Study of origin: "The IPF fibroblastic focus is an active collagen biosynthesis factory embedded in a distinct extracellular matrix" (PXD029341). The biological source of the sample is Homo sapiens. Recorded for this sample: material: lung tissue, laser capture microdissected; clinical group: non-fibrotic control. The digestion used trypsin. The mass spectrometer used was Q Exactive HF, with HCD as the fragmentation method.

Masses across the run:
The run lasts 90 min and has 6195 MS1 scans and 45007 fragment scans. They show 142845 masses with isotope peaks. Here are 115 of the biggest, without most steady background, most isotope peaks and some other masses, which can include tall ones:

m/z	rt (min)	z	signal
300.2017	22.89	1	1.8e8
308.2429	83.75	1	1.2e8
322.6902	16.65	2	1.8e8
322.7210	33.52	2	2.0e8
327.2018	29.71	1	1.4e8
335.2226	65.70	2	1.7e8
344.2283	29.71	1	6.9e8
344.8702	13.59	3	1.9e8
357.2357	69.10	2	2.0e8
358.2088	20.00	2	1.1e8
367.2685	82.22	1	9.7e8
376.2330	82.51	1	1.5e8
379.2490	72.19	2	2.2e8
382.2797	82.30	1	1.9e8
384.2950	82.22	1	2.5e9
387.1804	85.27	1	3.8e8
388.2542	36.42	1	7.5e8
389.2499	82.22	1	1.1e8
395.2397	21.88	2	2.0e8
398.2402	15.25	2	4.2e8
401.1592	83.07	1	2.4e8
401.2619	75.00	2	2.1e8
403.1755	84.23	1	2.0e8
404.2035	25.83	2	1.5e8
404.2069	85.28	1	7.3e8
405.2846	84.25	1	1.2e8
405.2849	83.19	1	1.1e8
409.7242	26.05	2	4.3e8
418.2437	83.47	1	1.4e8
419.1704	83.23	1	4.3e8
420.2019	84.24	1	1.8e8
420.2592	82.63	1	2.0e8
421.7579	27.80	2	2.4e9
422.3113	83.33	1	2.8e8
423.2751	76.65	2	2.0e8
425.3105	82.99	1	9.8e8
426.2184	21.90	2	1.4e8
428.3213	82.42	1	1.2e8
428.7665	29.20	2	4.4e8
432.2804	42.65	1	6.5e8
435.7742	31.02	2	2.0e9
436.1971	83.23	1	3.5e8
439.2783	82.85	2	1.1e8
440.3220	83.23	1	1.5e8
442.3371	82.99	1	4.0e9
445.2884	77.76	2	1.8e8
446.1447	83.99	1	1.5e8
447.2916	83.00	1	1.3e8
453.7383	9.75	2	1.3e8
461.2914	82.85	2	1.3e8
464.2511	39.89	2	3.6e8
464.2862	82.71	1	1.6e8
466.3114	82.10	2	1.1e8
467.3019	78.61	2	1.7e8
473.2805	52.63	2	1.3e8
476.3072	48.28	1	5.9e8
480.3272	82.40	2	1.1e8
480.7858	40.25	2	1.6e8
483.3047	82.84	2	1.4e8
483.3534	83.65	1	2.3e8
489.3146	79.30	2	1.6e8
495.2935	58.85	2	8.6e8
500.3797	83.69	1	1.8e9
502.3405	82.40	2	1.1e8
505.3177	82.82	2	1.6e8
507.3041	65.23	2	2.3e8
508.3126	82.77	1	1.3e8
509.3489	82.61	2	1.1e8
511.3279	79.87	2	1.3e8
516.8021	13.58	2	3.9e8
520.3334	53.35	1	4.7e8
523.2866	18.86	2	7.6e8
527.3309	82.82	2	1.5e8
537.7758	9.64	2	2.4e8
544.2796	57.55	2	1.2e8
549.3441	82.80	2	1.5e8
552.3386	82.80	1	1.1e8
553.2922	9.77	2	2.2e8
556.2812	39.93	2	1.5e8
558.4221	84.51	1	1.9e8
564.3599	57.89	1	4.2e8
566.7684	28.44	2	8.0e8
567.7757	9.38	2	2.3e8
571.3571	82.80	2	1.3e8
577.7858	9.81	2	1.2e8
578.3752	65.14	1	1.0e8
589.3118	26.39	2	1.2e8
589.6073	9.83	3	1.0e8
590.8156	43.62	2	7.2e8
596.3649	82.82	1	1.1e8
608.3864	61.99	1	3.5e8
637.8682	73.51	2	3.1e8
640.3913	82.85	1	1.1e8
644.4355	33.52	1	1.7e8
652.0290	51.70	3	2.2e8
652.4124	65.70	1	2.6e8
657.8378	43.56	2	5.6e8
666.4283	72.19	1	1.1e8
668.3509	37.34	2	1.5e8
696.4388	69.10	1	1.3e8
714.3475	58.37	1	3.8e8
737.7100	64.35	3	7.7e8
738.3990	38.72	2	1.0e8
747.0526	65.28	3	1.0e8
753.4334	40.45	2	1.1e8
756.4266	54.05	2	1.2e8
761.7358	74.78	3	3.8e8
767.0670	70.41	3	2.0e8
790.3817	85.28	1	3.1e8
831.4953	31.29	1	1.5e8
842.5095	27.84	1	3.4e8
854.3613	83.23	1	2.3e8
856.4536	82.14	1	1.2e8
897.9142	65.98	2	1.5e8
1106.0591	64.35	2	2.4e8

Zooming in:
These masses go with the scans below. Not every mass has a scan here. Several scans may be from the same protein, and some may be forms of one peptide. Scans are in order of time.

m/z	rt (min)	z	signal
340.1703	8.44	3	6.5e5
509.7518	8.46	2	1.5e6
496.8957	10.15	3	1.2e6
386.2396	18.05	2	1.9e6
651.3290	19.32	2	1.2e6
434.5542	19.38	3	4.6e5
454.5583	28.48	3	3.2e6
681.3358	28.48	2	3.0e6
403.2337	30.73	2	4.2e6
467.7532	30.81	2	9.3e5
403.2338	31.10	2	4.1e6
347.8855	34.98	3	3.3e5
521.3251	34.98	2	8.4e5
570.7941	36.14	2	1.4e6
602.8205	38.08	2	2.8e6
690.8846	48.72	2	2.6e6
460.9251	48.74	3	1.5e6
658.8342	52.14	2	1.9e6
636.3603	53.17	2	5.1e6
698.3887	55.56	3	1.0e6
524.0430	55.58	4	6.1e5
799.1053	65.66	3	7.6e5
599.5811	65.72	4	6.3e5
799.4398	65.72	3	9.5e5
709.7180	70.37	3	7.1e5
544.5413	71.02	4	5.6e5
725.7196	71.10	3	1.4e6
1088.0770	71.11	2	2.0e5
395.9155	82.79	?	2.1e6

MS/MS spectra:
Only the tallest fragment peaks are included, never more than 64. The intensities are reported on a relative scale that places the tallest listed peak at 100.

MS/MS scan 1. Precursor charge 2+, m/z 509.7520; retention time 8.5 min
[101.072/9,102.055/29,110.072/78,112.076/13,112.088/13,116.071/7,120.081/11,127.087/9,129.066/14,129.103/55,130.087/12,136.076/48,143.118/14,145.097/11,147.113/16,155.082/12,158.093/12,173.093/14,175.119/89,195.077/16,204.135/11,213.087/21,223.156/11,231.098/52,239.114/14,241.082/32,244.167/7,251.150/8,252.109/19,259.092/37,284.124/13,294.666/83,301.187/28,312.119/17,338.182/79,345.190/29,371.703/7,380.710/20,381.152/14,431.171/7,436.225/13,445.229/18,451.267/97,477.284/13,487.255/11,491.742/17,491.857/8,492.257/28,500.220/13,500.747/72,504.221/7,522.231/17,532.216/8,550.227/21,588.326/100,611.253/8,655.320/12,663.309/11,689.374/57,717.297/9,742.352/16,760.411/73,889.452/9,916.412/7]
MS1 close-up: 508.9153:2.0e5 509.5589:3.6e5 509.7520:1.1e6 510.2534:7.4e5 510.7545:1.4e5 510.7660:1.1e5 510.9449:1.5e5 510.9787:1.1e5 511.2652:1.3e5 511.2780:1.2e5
Likeliest peptide: EEATHIYR (very high)
Peaks accounted for:
y1 175.119
y2 338.182
y3 451.267
y4 588.326
y4++ 294.666
y5 689.374
y5++ 345.190
y6 760.411
y6++ 380.710
y7 889.452
y7++ 445.229
b2 259.092
y1-NH3 158.093
y6-H2O++ 371.703
y7-H2O++ 436.225
b2-H2O 241.082
b3-H2O 312.119
b5-H2O 550.227
b6-H2O 663.309
a1 102.055
a2 231.098
precursor-H2O++ 500.747
int. AT-CO 145.097
int. AT-H2O 155.082
int. AT 173.093
int. HI-CO 223.156
int. TH 239.114
int. HI 251.150
imm H 110.072
imm R-NH3 112.088
imm Y 136.076

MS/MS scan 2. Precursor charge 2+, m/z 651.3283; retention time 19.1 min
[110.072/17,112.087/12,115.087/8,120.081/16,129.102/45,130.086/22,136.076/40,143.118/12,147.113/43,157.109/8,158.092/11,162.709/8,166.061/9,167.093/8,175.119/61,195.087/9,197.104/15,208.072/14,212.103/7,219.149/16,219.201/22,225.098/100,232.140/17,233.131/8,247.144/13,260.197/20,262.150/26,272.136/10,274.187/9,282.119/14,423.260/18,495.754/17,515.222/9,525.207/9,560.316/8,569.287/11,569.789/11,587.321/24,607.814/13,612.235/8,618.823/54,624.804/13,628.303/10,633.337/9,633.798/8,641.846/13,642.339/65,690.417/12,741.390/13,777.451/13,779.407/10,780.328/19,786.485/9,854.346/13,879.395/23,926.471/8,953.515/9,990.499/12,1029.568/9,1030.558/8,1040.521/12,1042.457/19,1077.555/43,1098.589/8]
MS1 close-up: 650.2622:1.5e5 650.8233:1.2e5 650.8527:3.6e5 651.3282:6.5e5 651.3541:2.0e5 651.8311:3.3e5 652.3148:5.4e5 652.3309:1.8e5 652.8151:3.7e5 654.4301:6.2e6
Likeliest peptide: SHGQDSPAVYLK (very high)
Peaks accounted for:
y1 147.113
y2 260.197
y3 423.260
y6 690.417
y7 777.451
y10 1077.555
y11++ 607.814
b2 225.098
b3 282.119
b5 525.207
b6 612.235
b8 780.328
b9 879.395
b10 1042.457
y1-H2O 129.102
y1-NH3 130.086
a2 197.104
imm H 110.072
imm Y 136.076

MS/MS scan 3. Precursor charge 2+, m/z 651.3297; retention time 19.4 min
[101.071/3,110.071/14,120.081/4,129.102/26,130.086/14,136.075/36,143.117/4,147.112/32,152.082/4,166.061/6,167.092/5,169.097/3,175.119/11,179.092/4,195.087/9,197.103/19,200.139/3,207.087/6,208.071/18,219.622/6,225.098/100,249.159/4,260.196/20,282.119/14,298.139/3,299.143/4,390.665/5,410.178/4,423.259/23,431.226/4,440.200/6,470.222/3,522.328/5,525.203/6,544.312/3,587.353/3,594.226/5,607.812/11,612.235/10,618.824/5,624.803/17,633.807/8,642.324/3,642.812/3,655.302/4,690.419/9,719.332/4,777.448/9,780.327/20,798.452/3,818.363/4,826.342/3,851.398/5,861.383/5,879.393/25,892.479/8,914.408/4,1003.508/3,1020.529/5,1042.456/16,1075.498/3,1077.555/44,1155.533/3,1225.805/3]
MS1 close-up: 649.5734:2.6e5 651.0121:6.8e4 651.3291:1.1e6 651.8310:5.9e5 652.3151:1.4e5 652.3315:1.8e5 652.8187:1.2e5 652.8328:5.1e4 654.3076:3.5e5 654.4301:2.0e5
Same precursor as scan 2 and at about the same time. Recurring here: that scan's b10, y1, y2, y3, y6, y7, y10 and y11++.
Likeliest peptide: SHGQDSPAVYLK (very high)
Peaks accounted for:
y1 147.112
y2 260.196
y3 423.259
y4 522.328
y6 690.419
y7 777.448
y8 892.479
y9 1020.529
y10 1077.555
y11++ 607.812
b2 225.098
b3 282.119
b4 410.178
b5 525.203
b6 612.235
b8 780.327
b8++ 390.665
b9 879.393
b9++ 440.200
b10 1042.456
b11 1155.533
y1-H2O 129.102
y1-NH3 130.086
y9-NH3 1003.508
b2-H2O 207.087
b6-H2O 594.226
b9-H2O 861.383
a2 197.103
a9 851.398
precursor-H2O++ 642.324
precursor-NH3++ 642.812
int. HG-CO 167.092
int. PA 169.097
int. HG 195.087
int. PAVY 431.226
int. PAVYL 544.312
imm Q 101.071
imm H 110.071
imm Y 136.075

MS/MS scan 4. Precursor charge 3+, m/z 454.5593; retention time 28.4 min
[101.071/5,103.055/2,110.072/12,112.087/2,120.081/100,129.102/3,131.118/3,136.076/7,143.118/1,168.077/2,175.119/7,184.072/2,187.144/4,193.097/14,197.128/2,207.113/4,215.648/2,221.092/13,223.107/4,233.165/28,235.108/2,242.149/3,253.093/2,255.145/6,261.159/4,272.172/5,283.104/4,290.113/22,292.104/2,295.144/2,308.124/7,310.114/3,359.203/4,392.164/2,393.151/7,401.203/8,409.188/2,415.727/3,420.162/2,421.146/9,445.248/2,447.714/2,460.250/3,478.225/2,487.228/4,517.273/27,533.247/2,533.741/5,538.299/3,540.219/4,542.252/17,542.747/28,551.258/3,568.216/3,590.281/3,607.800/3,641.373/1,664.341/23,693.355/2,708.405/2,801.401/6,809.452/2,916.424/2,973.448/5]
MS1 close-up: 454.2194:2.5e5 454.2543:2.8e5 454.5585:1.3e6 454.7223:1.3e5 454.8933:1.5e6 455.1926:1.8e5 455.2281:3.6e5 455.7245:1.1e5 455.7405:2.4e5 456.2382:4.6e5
Likeliest peptide: FLQGDHFGTSPR (very high)
Peaks accounted for:
y1 175.119
y2 272.172
y3 359.203
y4 460.250
y5 517.273
y6 664.341
y7 801.401
y7++ 401.203
y8 916.424
y9 973.448
y9++ 487.228
y10++ 551.258
y11++ 607.800
b2 261.159
y2-NH3 255.145
y9-H2O++ 478.225
y10-H2O++ 542.252
y10-NH3++ 542.747
a2 233.165
int. LQ 242.149
int. DH 253.093
int. GDH 310.114
imm Q 101.071
imm H 110.072
imm R-NH3 112.087
imm F 120.081

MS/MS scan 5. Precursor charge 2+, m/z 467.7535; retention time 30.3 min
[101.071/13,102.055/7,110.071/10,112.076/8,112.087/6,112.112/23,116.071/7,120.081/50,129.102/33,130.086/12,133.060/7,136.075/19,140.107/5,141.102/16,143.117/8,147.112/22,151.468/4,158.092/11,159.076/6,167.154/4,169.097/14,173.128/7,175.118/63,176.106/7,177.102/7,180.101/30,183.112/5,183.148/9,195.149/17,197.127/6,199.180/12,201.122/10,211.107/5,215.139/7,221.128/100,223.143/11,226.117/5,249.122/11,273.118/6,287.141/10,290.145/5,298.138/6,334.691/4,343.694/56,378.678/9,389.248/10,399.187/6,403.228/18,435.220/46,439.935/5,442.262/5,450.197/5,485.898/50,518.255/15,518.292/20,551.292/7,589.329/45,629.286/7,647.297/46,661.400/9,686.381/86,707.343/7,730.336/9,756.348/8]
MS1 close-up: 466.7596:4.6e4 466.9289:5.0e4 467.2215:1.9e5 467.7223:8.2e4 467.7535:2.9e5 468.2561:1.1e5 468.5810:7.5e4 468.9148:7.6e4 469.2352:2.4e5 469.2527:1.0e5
Likeliest peptide: TFPAETIR (very high)
Peaks accounted for:
y1 175.118
y3 389.248
y4 518.292
y5 589.329
y6 686.381
y6++ 343.694
b2 249.122
b6 647.297
y1-NH3 158.092
y6-H2O++ 334.691
b6-H2O 629.286
a2 221.128
int. PA-CO 141.102
int. PA 169.097
int. TI-H2O 197.127
int. TI 215.139
int. PAE 298.138
int. PAET 399.187
imm E 102.055
imm R-NH3 112.087
imm F 120.081

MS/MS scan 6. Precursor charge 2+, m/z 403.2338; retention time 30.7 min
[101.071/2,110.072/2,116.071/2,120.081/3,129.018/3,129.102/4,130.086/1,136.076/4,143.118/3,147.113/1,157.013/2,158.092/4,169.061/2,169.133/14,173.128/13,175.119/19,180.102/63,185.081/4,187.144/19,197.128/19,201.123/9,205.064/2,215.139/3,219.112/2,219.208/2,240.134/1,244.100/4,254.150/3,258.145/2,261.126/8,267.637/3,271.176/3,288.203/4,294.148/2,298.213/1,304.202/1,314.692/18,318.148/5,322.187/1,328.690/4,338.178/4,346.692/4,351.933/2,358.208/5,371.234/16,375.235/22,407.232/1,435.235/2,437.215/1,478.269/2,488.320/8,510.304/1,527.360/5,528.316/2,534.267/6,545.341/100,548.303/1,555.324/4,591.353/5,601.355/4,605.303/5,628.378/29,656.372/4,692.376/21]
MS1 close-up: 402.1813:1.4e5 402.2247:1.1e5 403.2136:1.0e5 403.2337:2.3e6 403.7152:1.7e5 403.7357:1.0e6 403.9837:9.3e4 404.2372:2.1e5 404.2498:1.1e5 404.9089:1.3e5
Likeliest peptide: LM[Oxidation]GISIR (very high)
Peaks accounted for:
y1 175.119
y2 288.203
y3 375.235
y4 488.320
y5 545.341
y6 692.376
y6++ 346.692
b2 261.126
b3 318.148
y1-NH3 158.092
y2-NH3 271.176
y3-NH3 358.208
y5-NH3 528.316
y6-CH4SO 628.378
y6-CH4SO++ 314.692
y6-NH3++ 338.178
b2-CH4SO 197.128
b3-CH4SO 254.150
precursor-CH4SO++ 371.234
int. IS-CO 173.128
int. IS 201.123
int. M[Oxidation]G 205.064
int. GIS-H2O 240.134
int. GIS 258.145

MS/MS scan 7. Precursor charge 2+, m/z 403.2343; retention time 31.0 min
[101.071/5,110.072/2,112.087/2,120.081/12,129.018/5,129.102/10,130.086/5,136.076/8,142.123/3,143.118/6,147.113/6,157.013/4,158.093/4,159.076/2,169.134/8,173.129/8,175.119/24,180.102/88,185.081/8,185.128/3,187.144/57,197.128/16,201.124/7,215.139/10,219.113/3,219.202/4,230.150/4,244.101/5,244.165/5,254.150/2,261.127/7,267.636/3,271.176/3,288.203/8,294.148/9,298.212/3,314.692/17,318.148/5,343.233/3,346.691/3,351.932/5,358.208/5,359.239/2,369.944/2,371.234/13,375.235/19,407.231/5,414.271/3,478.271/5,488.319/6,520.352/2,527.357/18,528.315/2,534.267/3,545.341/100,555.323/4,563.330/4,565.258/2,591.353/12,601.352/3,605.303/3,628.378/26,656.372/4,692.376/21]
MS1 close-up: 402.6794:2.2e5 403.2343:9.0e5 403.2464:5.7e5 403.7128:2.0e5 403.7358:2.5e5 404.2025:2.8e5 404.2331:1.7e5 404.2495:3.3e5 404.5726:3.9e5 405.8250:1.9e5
Same precursor as scan 6 and at about the same time. The peaks in common include that scan's b3, y1, y2, y3, y4, y5, y6 and y6++.
Likeliest peptide: LM[Oxidation]GISIR (very high)
Peaks accounted for:
y1 175.119
y2 288.203
y3 375.235
y4 488.319
y5 545.341
y6 692.376
y6++ 346.691
b2 261.127
b3 318.148
y1-NH3 158.093
y2-NH3 271.176
y3-NH3 358.208
y5-NH3 528.315
y6-CH4SO 628.378
y6-CH4SO++ 314.692
b2-CH4SO 197.128
b3-CH4SO 254.150
precursor-CH4SO++ 371.234
imm R-NH3 112.087

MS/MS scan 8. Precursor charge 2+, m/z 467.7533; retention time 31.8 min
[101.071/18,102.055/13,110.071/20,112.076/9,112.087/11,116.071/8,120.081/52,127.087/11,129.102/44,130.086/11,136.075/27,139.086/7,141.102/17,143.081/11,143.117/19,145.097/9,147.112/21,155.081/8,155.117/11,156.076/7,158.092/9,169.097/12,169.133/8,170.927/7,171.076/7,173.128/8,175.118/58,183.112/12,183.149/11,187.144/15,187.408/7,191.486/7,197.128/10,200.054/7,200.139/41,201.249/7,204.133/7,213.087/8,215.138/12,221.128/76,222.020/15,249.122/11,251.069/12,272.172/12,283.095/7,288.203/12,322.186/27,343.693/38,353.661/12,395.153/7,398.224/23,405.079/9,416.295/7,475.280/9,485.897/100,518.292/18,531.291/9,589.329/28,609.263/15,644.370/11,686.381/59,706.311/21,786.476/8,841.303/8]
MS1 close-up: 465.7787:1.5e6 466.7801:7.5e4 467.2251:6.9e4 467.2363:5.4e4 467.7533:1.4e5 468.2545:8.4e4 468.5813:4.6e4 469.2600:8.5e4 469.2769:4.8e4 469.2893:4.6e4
The same precursor as scan 5, but 2 min later. The peaks in common include that scan's b2, y1, y4, y5, y6 and y6++.
Likeliest peptide: TFPAETIR (very high)
Peaks accounted for:
y1 175.118
y2 288.203
y4 518.292
y5 589.329
y6 686.381
y6++ 343.693
b2 249.122
y1-NH3 158.092
a2 221.128
imm E 102.055
imm R-NH3 112.087
imm F 120.081

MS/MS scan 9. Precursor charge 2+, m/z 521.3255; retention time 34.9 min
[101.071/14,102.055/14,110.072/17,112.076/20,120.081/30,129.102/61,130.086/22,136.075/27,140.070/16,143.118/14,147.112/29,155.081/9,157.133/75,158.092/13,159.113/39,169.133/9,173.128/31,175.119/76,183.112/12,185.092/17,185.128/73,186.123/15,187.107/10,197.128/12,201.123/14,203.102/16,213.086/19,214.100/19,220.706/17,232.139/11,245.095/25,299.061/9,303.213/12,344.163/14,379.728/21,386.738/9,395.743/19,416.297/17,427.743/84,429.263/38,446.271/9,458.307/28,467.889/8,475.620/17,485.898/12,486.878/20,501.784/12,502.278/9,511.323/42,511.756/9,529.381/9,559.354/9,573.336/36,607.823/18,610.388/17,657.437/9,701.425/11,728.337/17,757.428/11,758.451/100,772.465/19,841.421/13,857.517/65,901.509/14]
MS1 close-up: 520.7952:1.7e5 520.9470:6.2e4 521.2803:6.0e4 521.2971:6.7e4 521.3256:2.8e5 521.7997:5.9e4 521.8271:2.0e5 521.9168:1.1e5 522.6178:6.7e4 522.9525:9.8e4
Likeliest peptide: ALVGKDLLGR (very high)
Peaks accounted for:
y1 175.119
y2 232.139
y4 458.307
y5 573.336
y6 701.425
y7 758.451
y7++ 379.728
y8 857.517
y8++ 429.263
b2 185.128
y1-NH3 158.092
a2 157.133

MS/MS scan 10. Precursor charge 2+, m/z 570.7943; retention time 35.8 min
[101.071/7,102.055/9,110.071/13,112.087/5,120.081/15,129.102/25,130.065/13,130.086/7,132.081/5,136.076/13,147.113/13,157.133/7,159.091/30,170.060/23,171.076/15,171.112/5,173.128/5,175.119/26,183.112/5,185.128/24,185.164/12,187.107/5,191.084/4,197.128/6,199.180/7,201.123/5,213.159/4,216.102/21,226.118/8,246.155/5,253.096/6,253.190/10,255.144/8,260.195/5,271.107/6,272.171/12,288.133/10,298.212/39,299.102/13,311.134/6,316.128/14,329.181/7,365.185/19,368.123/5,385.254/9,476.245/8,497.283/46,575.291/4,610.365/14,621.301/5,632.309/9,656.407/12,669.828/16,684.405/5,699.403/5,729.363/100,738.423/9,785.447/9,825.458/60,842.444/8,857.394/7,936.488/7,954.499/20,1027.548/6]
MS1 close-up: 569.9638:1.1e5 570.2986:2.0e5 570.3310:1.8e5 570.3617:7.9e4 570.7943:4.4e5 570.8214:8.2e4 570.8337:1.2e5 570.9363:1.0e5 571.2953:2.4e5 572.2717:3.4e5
Likeliest peptide: WESQLPQPR (very high)
Peaks accounted for:
y1 175.119
y2 272.171
y4 497.283
y5 610.365
y6 738.423
y7 825.458
y8 954.499
b2 316.128
y2-NH3 255.144
y8-H2O 936.488
a2 288.133
int. SQL 329.181
imm Q 101.071
imm E 102.055
imm R-NH3 112.087
imm W 159.091

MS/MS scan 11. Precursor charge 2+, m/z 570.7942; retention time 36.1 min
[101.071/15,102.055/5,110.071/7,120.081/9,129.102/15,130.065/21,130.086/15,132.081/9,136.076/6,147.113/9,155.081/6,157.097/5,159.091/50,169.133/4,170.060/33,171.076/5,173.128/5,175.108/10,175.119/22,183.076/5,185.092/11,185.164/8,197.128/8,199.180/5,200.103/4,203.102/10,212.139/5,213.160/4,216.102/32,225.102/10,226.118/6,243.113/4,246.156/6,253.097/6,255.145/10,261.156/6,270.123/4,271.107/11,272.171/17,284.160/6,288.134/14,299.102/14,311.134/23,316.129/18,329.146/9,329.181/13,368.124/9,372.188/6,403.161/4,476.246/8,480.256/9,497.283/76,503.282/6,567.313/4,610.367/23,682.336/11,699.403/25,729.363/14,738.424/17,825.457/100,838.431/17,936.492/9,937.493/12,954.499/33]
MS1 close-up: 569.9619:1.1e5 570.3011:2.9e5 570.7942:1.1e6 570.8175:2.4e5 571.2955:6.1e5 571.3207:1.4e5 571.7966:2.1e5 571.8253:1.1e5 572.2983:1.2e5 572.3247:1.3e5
The same precursor as scan 10 and at about the same time. Shared peaks include that scan's b2, y1, y2, y4, y5, y6, y7 and y8.
Likeliest peptide: WESQLPQPR (very high)
Peaks accounted for:
y1 175.119
y2 272.171
y4 497.283
y5 610.367
y6 738.424
y7 825.457
y8 954.499
b2 316.129
b3 403.161
y2-NH3 255.145
y4-NH3 480.256
y8-H2O 936.492
a2 288.134
int. PQ 226.118
int. SQL 329.181
imm Q 101.071
imm E 102.055
imm W 159.091

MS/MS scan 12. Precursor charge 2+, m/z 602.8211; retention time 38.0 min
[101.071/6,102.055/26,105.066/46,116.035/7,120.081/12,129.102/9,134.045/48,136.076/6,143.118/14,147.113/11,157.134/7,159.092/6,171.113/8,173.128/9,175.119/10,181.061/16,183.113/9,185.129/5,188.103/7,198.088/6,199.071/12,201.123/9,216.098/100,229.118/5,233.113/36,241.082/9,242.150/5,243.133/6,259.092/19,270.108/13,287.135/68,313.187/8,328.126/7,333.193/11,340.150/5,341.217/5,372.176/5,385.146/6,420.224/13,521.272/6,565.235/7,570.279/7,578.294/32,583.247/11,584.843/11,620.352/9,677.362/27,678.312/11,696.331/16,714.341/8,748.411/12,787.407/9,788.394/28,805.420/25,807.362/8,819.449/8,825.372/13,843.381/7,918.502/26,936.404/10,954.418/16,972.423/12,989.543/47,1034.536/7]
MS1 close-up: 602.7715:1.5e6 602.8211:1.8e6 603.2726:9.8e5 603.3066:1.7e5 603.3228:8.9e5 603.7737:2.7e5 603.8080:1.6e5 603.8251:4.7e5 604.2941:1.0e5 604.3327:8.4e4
Likeliest peptide: SQAIQVGTSWK (very high)
Peaks accounted for:
y1 147.113
y2 333.193
y3 420.224
y4 521.272
y5 578.294
y6 677.362
y7 805.420
y8 918.502
y9 989.543
b2 216.098
b3 287.135
y1-H2O 129.102
y7-H2O 787.407
y7-NH3 788.394
b2-H2O 198.088
b2-NH3 199.071
b3-NH3 270.108
a2 188.103
int. AI-CO 157.134
int. AI 185.129
int. IQ 242.150
int. QAI 313.187
int. IQV 341.217
imm Q 101.071
imm W 159.092

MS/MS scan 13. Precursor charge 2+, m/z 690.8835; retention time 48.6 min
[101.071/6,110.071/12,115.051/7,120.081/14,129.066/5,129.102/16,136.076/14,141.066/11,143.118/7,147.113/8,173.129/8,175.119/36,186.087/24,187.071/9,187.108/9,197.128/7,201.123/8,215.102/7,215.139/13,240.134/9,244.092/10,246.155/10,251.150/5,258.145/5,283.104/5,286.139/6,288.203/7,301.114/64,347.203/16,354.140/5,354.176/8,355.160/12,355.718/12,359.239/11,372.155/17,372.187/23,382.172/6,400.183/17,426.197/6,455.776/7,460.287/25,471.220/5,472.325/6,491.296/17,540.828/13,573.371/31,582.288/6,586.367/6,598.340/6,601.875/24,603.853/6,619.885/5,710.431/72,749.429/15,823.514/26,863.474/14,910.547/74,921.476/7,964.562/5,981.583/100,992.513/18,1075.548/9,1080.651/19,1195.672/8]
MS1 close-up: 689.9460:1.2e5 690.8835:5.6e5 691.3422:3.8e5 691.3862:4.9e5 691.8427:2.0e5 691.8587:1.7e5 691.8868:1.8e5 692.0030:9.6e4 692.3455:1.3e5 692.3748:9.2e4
Likeliest peptide: GGADVASIHLLTAR (very high)
Peaks accounted for:
y1 175.119
y2 246.155
y3 347.203
y4 460.287
y5 573.371
y6 710.431
y7 823.514
y8 910.547
y8++ 455.776
y9 981.583
y9++ 491.296
y10 1080.651
y10++ 540.828
y11 1195.672
y11++ 598.340
b2 115.051
b3 186.087
b4 301.114
b5 400.183
b6 471.220
b10 921.476
y9-NH3 964.562
b4-H2O 283.104
b5-H2O 382.172
a5 372.187
int. GA-CO 101.071
int. GA 129.066
int. SI-CO 173.129
int. AD 187.071
int. DV-CO 187.108
int. LT-H2O 197.128
int. SI 201.123
int. DV 215.102
int. LT 215.139
int. VAS-H2O 240.134
int. GAD 244.092
int. IH 251.150
int. VAS 258.145
int. ADV 286.139
imm H 110.071
Looks chimeric with: EIM[Oxidation]ENYNIALR, 2+, precursor 691.34. Ions: y2 288.203, y3 359.239, y4 472.325, y5 586.367, y6 749.429, y7 863.474, y8 992.513

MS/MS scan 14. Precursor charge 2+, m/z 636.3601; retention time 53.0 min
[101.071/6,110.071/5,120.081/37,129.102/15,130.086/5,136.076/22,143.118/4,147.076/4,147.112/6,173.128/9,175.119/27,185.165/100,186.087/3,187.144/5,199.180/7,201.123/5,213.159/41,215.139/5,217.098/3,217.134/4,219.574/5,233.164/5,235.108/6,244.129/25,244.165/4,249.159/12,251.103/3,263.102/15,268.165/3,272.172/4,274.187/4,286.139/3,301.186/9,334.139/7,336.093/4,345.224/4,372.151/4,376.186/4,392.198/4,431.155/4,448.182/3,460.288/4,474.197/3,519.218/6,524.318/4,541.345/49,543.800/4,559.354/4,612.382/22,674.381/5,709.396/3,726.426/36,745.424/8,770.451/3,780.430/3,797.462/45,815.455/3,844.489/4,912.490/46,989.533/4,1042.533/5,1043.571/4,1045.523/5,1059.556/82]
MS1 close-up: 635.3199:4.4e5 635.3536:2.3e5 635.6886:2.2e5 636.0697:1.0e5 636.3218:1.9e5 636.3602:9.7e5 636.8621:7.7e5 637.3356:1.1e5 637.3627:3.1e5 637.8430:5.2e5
Likeliest peptide: VIFDANAPVAVR (very high)
Peaks accounted for:
y1 175.119
y2 274.187
y3 345.224
y5 541.345
y6 612.382
y7 726.426
y8 797.462
y9 912.490
y10 1059.556
b2 213.159
y5-NH3 524.318
y7-NH3 709.396
y8-NH3 780.430
y10-NH3 1042.533
a2 185.165
int. AN 186.087
int. FD-CO 235.108
int. FD 263.102
int. APV 268.165
int. FDA 334.139
int. DANA 372.151
int. IFD 376.186
int. FDAN 448.182
imm F 120.081

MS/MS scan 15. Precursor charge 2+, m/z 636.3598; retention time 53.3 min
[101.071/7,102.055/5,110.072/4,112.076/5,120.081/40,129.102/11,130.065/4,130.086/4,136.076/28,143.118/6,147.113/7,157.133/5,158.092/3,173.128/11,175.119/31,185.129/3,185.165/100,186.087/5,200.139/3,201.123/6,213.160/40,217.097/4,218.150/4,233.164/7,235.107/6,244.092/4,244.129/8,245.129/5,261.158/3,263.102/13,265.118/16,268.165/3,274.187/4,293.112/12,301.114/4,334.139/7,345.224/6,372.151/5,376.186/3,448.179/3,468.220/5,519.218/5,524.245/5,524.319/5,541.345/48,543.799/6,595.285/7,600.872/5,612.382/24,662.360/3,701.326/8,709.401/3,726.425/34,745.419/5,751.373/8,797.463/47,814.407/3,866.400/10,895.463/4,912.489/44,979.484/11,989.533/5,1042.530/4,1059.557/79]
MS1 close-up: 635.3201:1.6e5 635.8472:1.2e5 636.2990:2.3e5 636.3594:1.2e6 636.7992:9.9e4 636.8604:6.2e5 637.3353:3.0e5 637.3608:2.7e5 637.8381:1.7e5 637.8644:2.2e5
The same precursor as scan 14 and at about the same time. The peaks in common include scan 14's y2, y3, y5, y6, y7, y8, y9 and y10.
Likeliest peptide: VIFDANAPVAVR (very high)
Peaks accounted for:
y1 175.119
y2 274.187
y3 345.224
y5 541.345
y6 612.382
y7 726.425
y8 797.463
y9 912.489
y10 1059.557
b2 213.160
y1-NH3 158.092
y5-NH3 524.319
y7-NH3 709.401
y9-NH3 895.463
y10-NH3 1042.530
a2 185.165
int. AN 186.087
int. IF-CO 233.164
int. FD-CO 235.107
int. IF 261.158
int. FD 263.102
int. APV 268.165
int. DAN 301.114
int. FDA 334.139
int. DANA 372.151
int. IFD 376.186
int. FDAN 448.179
imm F 120.081

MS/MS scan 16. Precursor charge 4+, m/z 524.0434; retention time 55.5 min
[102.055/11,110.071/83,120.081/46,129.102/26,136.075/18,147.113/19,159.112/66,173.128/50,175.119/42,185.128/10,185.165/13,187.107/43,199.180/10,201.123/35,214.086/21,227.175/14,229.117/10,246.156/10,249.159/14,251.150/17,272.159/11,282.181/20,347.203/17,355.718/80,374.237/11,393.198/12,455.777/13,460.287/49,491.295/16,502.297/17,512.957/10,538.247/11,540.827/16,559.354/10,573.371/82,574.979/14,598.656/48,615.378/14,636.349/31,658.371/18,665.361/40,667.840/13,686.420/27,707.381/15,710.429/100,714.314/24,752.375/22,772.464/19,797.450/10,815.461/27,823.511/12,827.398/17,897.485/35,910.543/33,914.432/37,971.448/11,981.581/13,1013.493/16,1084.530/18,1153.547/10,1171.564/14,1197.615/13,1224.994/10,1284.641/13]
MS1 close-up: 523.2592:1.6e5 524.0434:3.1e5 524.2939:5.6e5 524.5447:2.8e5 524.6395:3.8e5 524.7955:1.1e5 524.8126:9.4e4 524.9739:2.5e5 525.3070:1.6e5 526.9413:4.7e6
Against scan 13, this peptide measures about 712.39 Da heavier. Shared peaks include that scan's y5, y6, y7, y8, y8++, y9, y9++ and y10++. Shifted by that mass: scan 13's b4 to 1013.493 (b11 here).
Likeliest peptide: VSLAADRGGADVASIHLLTAR (very high)
Peaks accounted for:
y1 175.119
y2 246.156
y3 347.203
y4 460.287
y5 573.371
y6 710.429
y6++ 355.718
y7 823.511
y8 910.543
y8++ 455.777
y9 981.581
y9++ 491.295
y10++ 540.827
y15+++ 512.957
y17+++ 574.979
y18++ 897.485
y18+++ 598.656
y19+++ 636.349
y20+++ 665.361
b2 187.107
b11 1013.493
b3-H2O 282.181
b16-NH3++ 752.375
a2 159.112
int. SL-CO 173.128
int. LA 185.128
int. LL-CO 199.180
int. SL 201.123
int. LL 227.175
int. IH 251.150
int. SLA 272.159
imm H 110.071

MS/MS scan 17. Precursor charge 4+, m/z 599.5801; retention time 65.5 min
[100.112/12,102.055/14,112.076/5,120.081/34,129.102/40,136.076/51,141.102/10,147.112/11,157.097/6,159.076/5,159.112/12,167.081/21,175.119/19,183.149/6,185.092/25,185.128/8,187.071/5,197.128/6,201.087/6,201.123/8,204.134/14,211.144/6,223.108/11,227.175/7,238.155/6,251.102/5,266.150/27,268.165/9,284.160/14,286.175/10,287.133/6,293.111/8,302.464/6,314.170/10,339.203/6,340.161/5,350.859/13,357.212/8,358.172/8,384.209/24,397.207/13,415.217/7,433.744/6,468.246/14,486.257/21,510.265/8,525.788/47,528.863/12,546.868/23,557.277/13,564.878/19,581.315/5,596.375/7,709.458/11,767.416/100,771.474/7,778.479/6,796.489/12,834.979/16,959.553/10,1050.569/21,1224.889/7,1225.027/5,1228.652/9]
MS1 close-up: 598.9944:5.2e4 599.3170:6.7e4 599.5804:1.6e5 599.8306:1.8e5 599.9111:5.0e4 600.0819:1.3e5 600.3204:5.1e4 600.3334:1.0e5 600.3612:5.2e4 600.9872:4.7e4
Likeliest peptide: KPGISLLSYEASVPSVPISTHGR (high)
Peaks accounted for:
y1 175.119
y5 557.277
y7 767.416
y7++ 384.209
y8++ 433.744
y10 1050.569
y10++ 525.788
y10+++ 350.859
b6 596.375
b7 709.458
b8 796.489
b9 959.553
b3-NH3 266.150
b8-H2O 778.479
b12-H2O 1228.652
int. PS-CO 157.097
int. AS 159.076
int. PS-H2O 167.081
int. PI-CO 183.149
int. PS 185.092
int. VP 197.128
int. EA 201.087
int. IS 201.123
int. PI 211.144
int. SY-CO 223.108
int. LL 227.175
int. SY 251.102
int. PGI 268.165
int. SVP 284.160
int. YE 293.111
imm E 102.055
imm Y 136.076

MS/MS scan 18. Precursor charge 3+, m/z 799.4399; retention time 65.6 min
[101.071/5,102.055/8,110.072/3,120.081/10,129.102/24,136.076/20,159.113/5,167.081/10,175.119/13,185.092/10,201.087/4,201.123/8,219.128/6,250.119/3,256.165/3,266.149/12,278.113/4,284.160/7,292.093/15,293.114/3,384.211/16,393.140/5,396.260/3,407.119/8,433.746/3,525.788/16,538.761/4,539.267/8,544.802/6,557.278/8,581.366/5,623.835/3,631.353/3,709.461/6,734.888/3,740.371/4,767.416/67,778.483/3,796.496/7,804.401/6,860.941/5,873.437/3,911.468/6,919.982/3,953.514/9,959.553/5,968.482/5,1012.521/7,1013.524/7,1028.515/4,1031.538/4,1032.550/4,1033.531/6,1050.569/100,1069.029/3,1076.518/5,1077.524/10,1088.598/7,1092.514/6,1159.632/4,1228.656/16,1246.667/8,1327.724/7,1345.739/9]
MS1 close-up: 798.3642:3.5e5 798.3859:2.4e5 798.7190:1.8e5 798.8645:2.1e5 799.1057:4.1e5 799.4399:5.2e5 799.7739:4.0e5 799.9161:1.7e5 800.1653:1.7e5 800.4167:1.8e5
Likeliest peptide: KPGISLLSYEASVPSVPISTHGR as its M+1 isotope (very high)
Peaks accounted for:
y1 175.119
y5 557.278
y7 767.416
y7++ 384.211
y8++ 433.746
y9 953.514
y10 1050.569
y10++ 525.788
b4 396.260
b7 709.461
b8 796.496
b9 959.553
b10 1088.598
b10++ 544.802
b11 1159.632
b12 1246.667
b12++ 623.835
b13 1345.739
y5-H2O 539.267
y10-H2O 1032.550
b3-NH3 266.149
b8-H2O 778.483
b12-H2O 1228.656
b13-H2O 1327.724
int. PS-H2O 167.081
int. PS 185.092
int. EA 201.087
int. IS 201.123
int. SVP 284.160
int. YE 293.114
int. PGISLL 581.366
imm E 102.055
imm H 110.072
imm Y 136.076

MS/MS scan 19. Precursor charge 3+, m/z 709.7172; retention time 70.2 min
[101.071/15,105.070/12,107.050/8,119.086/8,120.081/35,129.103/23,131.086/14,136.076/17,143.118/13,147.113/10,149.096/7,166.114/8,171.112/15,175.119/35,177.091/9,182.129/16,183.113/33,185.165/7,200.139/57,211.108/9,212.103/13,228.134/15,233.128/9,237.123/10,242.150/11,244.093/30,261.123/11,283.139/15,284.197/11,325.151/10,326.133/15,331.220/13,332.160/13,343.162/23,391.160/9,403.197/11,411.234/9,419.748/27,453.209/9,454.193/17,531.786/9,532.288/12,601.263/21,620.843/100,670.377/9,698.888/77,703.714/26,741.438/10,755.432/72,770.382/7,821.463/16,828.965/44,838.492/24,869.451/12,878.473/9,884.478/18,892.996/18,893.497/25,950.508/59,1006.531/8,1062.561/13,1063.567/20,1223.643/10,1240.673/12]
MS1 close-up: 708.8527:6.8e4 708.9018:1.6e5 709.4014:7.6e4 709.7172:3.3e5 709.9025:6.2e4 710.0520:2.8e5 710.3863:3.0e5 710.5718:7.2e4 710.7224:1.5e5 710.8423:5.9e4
Likeliest peptide: QVDQFLGVPYAAPPLAERR (very high)
Peaks accounted for:
y1 175.119
y2 331.220
y2++ 166.114
y6 741.438
y7 838.492
y7++ 419.748
y11 1240.673
y11++ 620.843
y12++ 670.377
y13++ 698.888
y14++ 755.432
y15++ 828.965
y16++ 892.996
y17++ 950.508
b2 228.134
b3 343.162
y7-NH3 821.463
y7-NH3++ 411.234
y11-NH3 1223.643
y16-NH3++ 884.478
b2-NH3 211.108
b3-H2O 325.151
b3-NH3 326.133
b4-H2O 453.209
b4-NH3 454.193
b5-NH3 601.263
b7-H2O 770.382
b8-H2O 869.451
a1 101.071
a2 200.139
precursor-H2O+++ 703.714
int. LG-CO 143.118
int. LG 171.112
int. PY-CO 233.128
int. DQ 244.093
int. PY 261.123
int. PYA 332.160
int. DQF 391.160
int. PYAA 403.197
imm F 120.081
imm Y 136.076
y16++ isotope 893.497

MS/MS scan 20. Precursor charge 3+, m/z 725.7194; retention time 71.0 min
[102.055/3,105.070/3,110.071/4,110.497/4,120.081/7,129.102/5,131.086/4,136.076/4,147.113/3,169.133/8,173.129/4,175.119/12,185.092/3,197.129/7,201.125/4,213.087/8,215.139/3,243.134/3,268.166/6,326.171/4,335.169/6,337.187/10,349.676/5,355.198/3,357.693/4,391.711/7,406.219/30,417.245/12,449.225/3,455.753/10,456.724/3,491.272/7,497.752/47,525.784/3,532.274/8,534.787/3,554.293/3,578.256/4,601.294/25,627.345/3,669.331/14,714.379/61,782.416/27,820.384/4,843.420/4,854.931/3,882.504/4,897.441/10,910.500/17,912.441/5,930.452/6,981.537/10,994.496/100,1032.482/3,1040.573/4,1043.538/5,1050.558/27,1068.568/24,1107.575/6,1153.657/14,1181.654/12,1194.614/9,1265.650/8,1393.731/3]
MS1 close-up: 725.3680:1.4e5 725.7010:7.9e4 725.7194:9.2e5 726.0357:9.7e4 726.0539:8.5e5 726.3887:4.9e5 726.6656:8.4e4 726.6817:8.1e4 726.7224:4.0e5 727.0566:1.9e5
Likeliest peptide: SRLEDIPVASLPDLHDIER (very high)
Peaks accounted for:
y1 175.119
y3 417.245
y4 532.274
y5 669.331
y5++ 335.169
y6 782.416
y6++ 391.711
y7 897.441
y7++ 449.225
y8 994.496
y8++ 497.752
y9 1107.575
y9++ 554.293
y10 1194.614
y11 1265.650
b5 601.294
b6 714.379
b6++ 357.693
b7++ 406.219
b8 910.500
b8++ 455.753
b9 981.537
b9++ 491.272
b10 1068.568
b10++ 534.787
b11 1181.654
b13 1393.731
b10-H2O 1050.558
b10-H2O++ 525.784
a8 882.504
a10 1040.573
a11 1153.657
int. PV-CO 169.133
int. SL-CO 173.129
int. PD-CO 185.092
int. PV 197.129
int. SL 201.125
int. PD 213.087
int. LE-CO 215.139
int. LE 243.134
int. PVA 268.166
int. DIP 326.171
int. PVAS 355.198
int. PDLHD 578.256
imm E 102.055
imm H 110.071

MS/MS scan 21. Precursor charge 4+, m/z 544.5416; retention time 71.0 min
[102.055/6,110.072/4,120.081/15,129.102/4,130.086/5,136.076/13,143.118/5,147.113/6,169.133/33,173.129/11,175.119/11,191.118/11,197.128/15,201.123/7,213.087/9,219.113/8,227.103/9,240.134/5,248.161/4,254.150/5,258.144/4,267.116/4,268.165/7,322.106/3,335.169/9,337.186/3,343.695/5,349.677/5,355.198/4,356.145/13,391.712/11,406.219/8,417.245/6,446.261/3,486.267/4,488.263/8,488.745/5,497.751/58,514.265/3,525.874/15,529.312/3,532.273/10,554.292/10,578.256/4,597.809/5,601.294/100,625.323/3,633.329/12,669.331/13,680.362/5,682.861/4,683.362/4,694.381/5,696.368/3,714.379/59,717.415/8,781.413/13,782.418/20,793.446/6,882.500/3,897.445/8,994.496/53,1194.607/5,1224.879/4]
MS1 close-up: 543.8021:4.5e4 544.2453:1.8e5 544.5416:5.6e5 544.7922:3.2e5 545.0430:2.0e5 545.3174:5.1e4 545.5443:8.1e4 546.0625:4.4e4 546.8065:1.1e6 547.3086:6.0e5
Same neutral mass as scan 20, at another charge and at about the same time. Shared peaks include that scan's y5++, y6, y6++, y7, y8, y8++, y9++ and y10.
Likeliest peptide: SRLEDIPVASLPDLHDIER (very high)
Peaks accounted for:
y1 175.119
y3 417.245
y4 532.273
y5 669.331
y5++ 335.169
y6 782.418
y6++ 391.712
y7 897.445
y8 994.496
y8++ 497.751
y9++ 554.292
y10 1194.607
y10++ 597.809
y11++ 633.329
y12++ 682.861
b4 486.267
b5 601.294
b6 714.379
b7++ 406.219
y4-H2O 514.265
y8-H2O++ 488.745
b6-H2O 696.368
int. PV-CO 169.133
int. SL-CO 173.129
int. PV 197.128
int. SL 201.123
int. PD 213.087
int. VAS-H2O 240.134
int. VAS 258.144
int. PVA 268.165
int. PVAS 355.198
int. PDLHD 578.256
imm E 102.055
imm H 110.072
y12++ isotope 683.362

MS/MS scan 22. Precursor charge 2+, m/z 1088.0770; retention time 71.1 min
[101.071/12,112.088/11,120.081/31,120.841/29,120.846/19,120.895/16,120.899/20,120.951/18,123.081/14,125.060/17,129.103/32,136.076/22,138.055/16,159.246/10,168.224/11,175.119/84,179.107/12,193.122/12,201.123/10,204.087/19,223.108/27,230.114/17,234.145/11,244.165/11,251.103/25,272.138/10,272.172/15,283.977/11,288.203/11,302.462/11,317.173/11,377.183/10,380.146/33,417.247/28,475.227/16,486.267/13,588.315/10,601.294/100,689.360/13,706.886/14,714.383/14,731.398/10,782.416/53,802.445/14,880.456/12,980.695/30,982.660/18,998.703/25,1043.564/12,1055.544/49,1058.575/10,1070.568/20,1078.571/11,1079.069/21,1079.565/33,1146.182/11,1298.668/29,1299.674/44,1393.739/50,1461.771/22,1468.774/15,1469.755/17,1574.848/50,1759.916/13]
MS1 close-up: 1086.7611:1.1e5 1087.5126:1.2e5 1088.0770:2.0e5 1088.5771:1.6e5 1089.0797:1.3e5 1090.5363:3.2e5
Same neutral mass as scan 21, in a different charge state and at about the same time. The peaks in common include that scan's b4, b5, b6, y1, y3 and y6.
Likeliest peptide: SRLEDIPVASLPDLHDIER (high)
Peaks accounted for:
y1 175.119
y3 417.247
y6 782.416
y13 1461.771
y13++ 731.398
y14 1574.848
b4 486.267
b5 601.294
b6 714.383
b13 1393.739
precursor-H2O++ 1079.069
precursor-NH3++ 1079.565
imm R-NH3 112.088

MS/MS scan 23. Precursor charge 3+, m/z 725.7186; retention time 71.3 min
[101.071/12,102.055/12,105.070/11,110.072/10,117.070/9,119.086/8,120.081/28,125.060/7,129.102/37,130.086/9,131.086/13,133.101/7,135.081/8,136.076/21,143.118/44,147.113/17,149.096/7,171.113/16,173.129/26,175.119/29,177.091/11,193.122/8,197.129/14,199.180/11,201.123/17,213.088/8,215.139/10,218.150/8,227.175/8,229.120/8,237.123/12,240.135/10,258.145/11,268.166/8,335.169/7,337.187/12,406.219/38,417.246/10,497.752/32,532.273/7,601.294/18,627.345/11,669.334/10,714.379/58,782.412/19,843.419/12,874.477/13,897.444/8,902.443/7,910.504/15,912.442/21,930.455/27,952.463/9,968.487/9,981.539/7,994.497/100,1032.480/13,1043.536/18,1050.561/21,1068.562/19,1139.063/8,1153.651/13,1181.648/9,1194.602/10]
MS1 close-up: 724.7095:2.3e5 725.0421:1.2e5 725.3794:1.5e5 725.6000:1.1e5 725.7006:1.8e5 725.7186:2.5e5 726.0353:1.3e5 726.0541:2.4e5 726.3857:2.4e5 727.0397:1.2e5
Same precursor as scan 20 and at about the same time. The peaks in common include scan 20's y4, y5, y5++, y6, y7, y8, y8++ and y10.
Likeliest peptide: SRLEDIPVASLPDLHDIER (very high)
Peaks accounted for:
y1 175.119
y3 417.246
y4 532.273
y5 669.334
y5++ 335.169
y6 782.412
y7 897.444
y8 994.497
y8++ 497.752
y10 1194.602
b5 601.294
b6 714.379
b7++ 406.219
b8 910.504
b9 981.539
b10 1068.562
b11 1181.648
b10-H2O 1050.561
a11 1153.651
int. VA-CO 143.118
int. VA 171.113
int. SL-CO 173.129
int. PV 197.129
int. SL 201.123
int. PD 213.088
int. DI 229.120
int. VAS-H2O 240.135
int. VAS 258.145
int. PVA 268.166
imm E 102.055
imm H 110.072

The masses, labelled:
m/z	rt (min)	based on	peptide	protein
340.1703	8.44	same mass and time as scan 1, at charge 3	EEATHIYR	TG
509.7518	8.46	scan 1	EEATHIYR	TG
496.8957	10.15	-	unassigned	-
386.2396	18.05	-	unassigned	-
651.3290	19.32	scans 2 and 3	SHGQDSPAVYLK	TG
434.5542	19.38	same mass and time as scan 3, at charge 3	SHGQDSPAVYLK	TG
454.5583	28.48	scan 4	FLQGDHFGTSPR	TG
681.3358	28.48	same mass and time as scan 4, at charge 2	FLQGDHFGTSPR	TG
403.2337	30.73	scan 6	LM[Oxidation]GISIR	TG
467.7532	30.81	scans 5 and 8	TFPAETIR	TG
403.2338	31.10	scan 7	LM[Oxidation]GISIR	TG
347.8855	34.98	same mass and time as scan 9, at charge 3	ALVGKDLLGR	TG
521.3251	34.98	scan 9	ALVGKDLLGR	TG
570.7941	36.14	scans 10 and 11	WESQLPQPR	TG
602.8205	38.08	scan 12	SQAIQVGTSWK	TG
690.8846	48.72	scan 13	GGADVASIHLLTAR	TG
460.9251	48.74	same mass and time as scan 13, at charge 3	GGADVASIHLLTAR	TG
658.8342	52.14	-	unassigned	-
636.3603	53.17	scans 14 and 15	VIFDANAPVAVR	TG
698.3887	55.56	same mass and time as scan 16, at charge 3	VSLAADRGGADVASIHLLTAR	TG
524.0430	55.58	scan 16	VSLAADRGGADVASIHLLTAR	TG
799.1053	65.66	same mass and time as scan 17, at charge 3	KPGISLLSYEASVPSVPISTHGR	TG
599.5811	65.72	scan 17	KPGISLLSYEASVPSVPISTHGR	TG
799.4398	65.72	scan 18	KPGISLLSYEASVPSVPISTHGR as its M+1 isotope	TG
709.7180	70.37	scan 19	QVDQFLGVPYAAPPLAERR	TG
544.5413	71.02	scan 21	SRLEDIPVASLPDLHDIER	TG
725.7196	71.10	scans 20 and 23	SRLEDIPVASLPDLHDIER	TG
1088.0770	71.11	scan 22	SRLEDIPVASLPDLHDIER	TG
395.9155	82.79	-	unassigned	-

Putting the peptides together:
- Scans 1, 2, 3, 4, 5, 6, 7, 8, 9, 10, 11, 12, 13, 14, 15, 16, 17, 18, 19, 20, 21, 22 and 23: 14 peptides of Thyroglobulin (TG, P01266). These scans cover residues 1271-1279, 1370-1398, 1416-1435, 1579-1590, 1668-1679, 1973-1979, 2178-2208, 2213-2242 and 2380-2400 of its 2768 residues.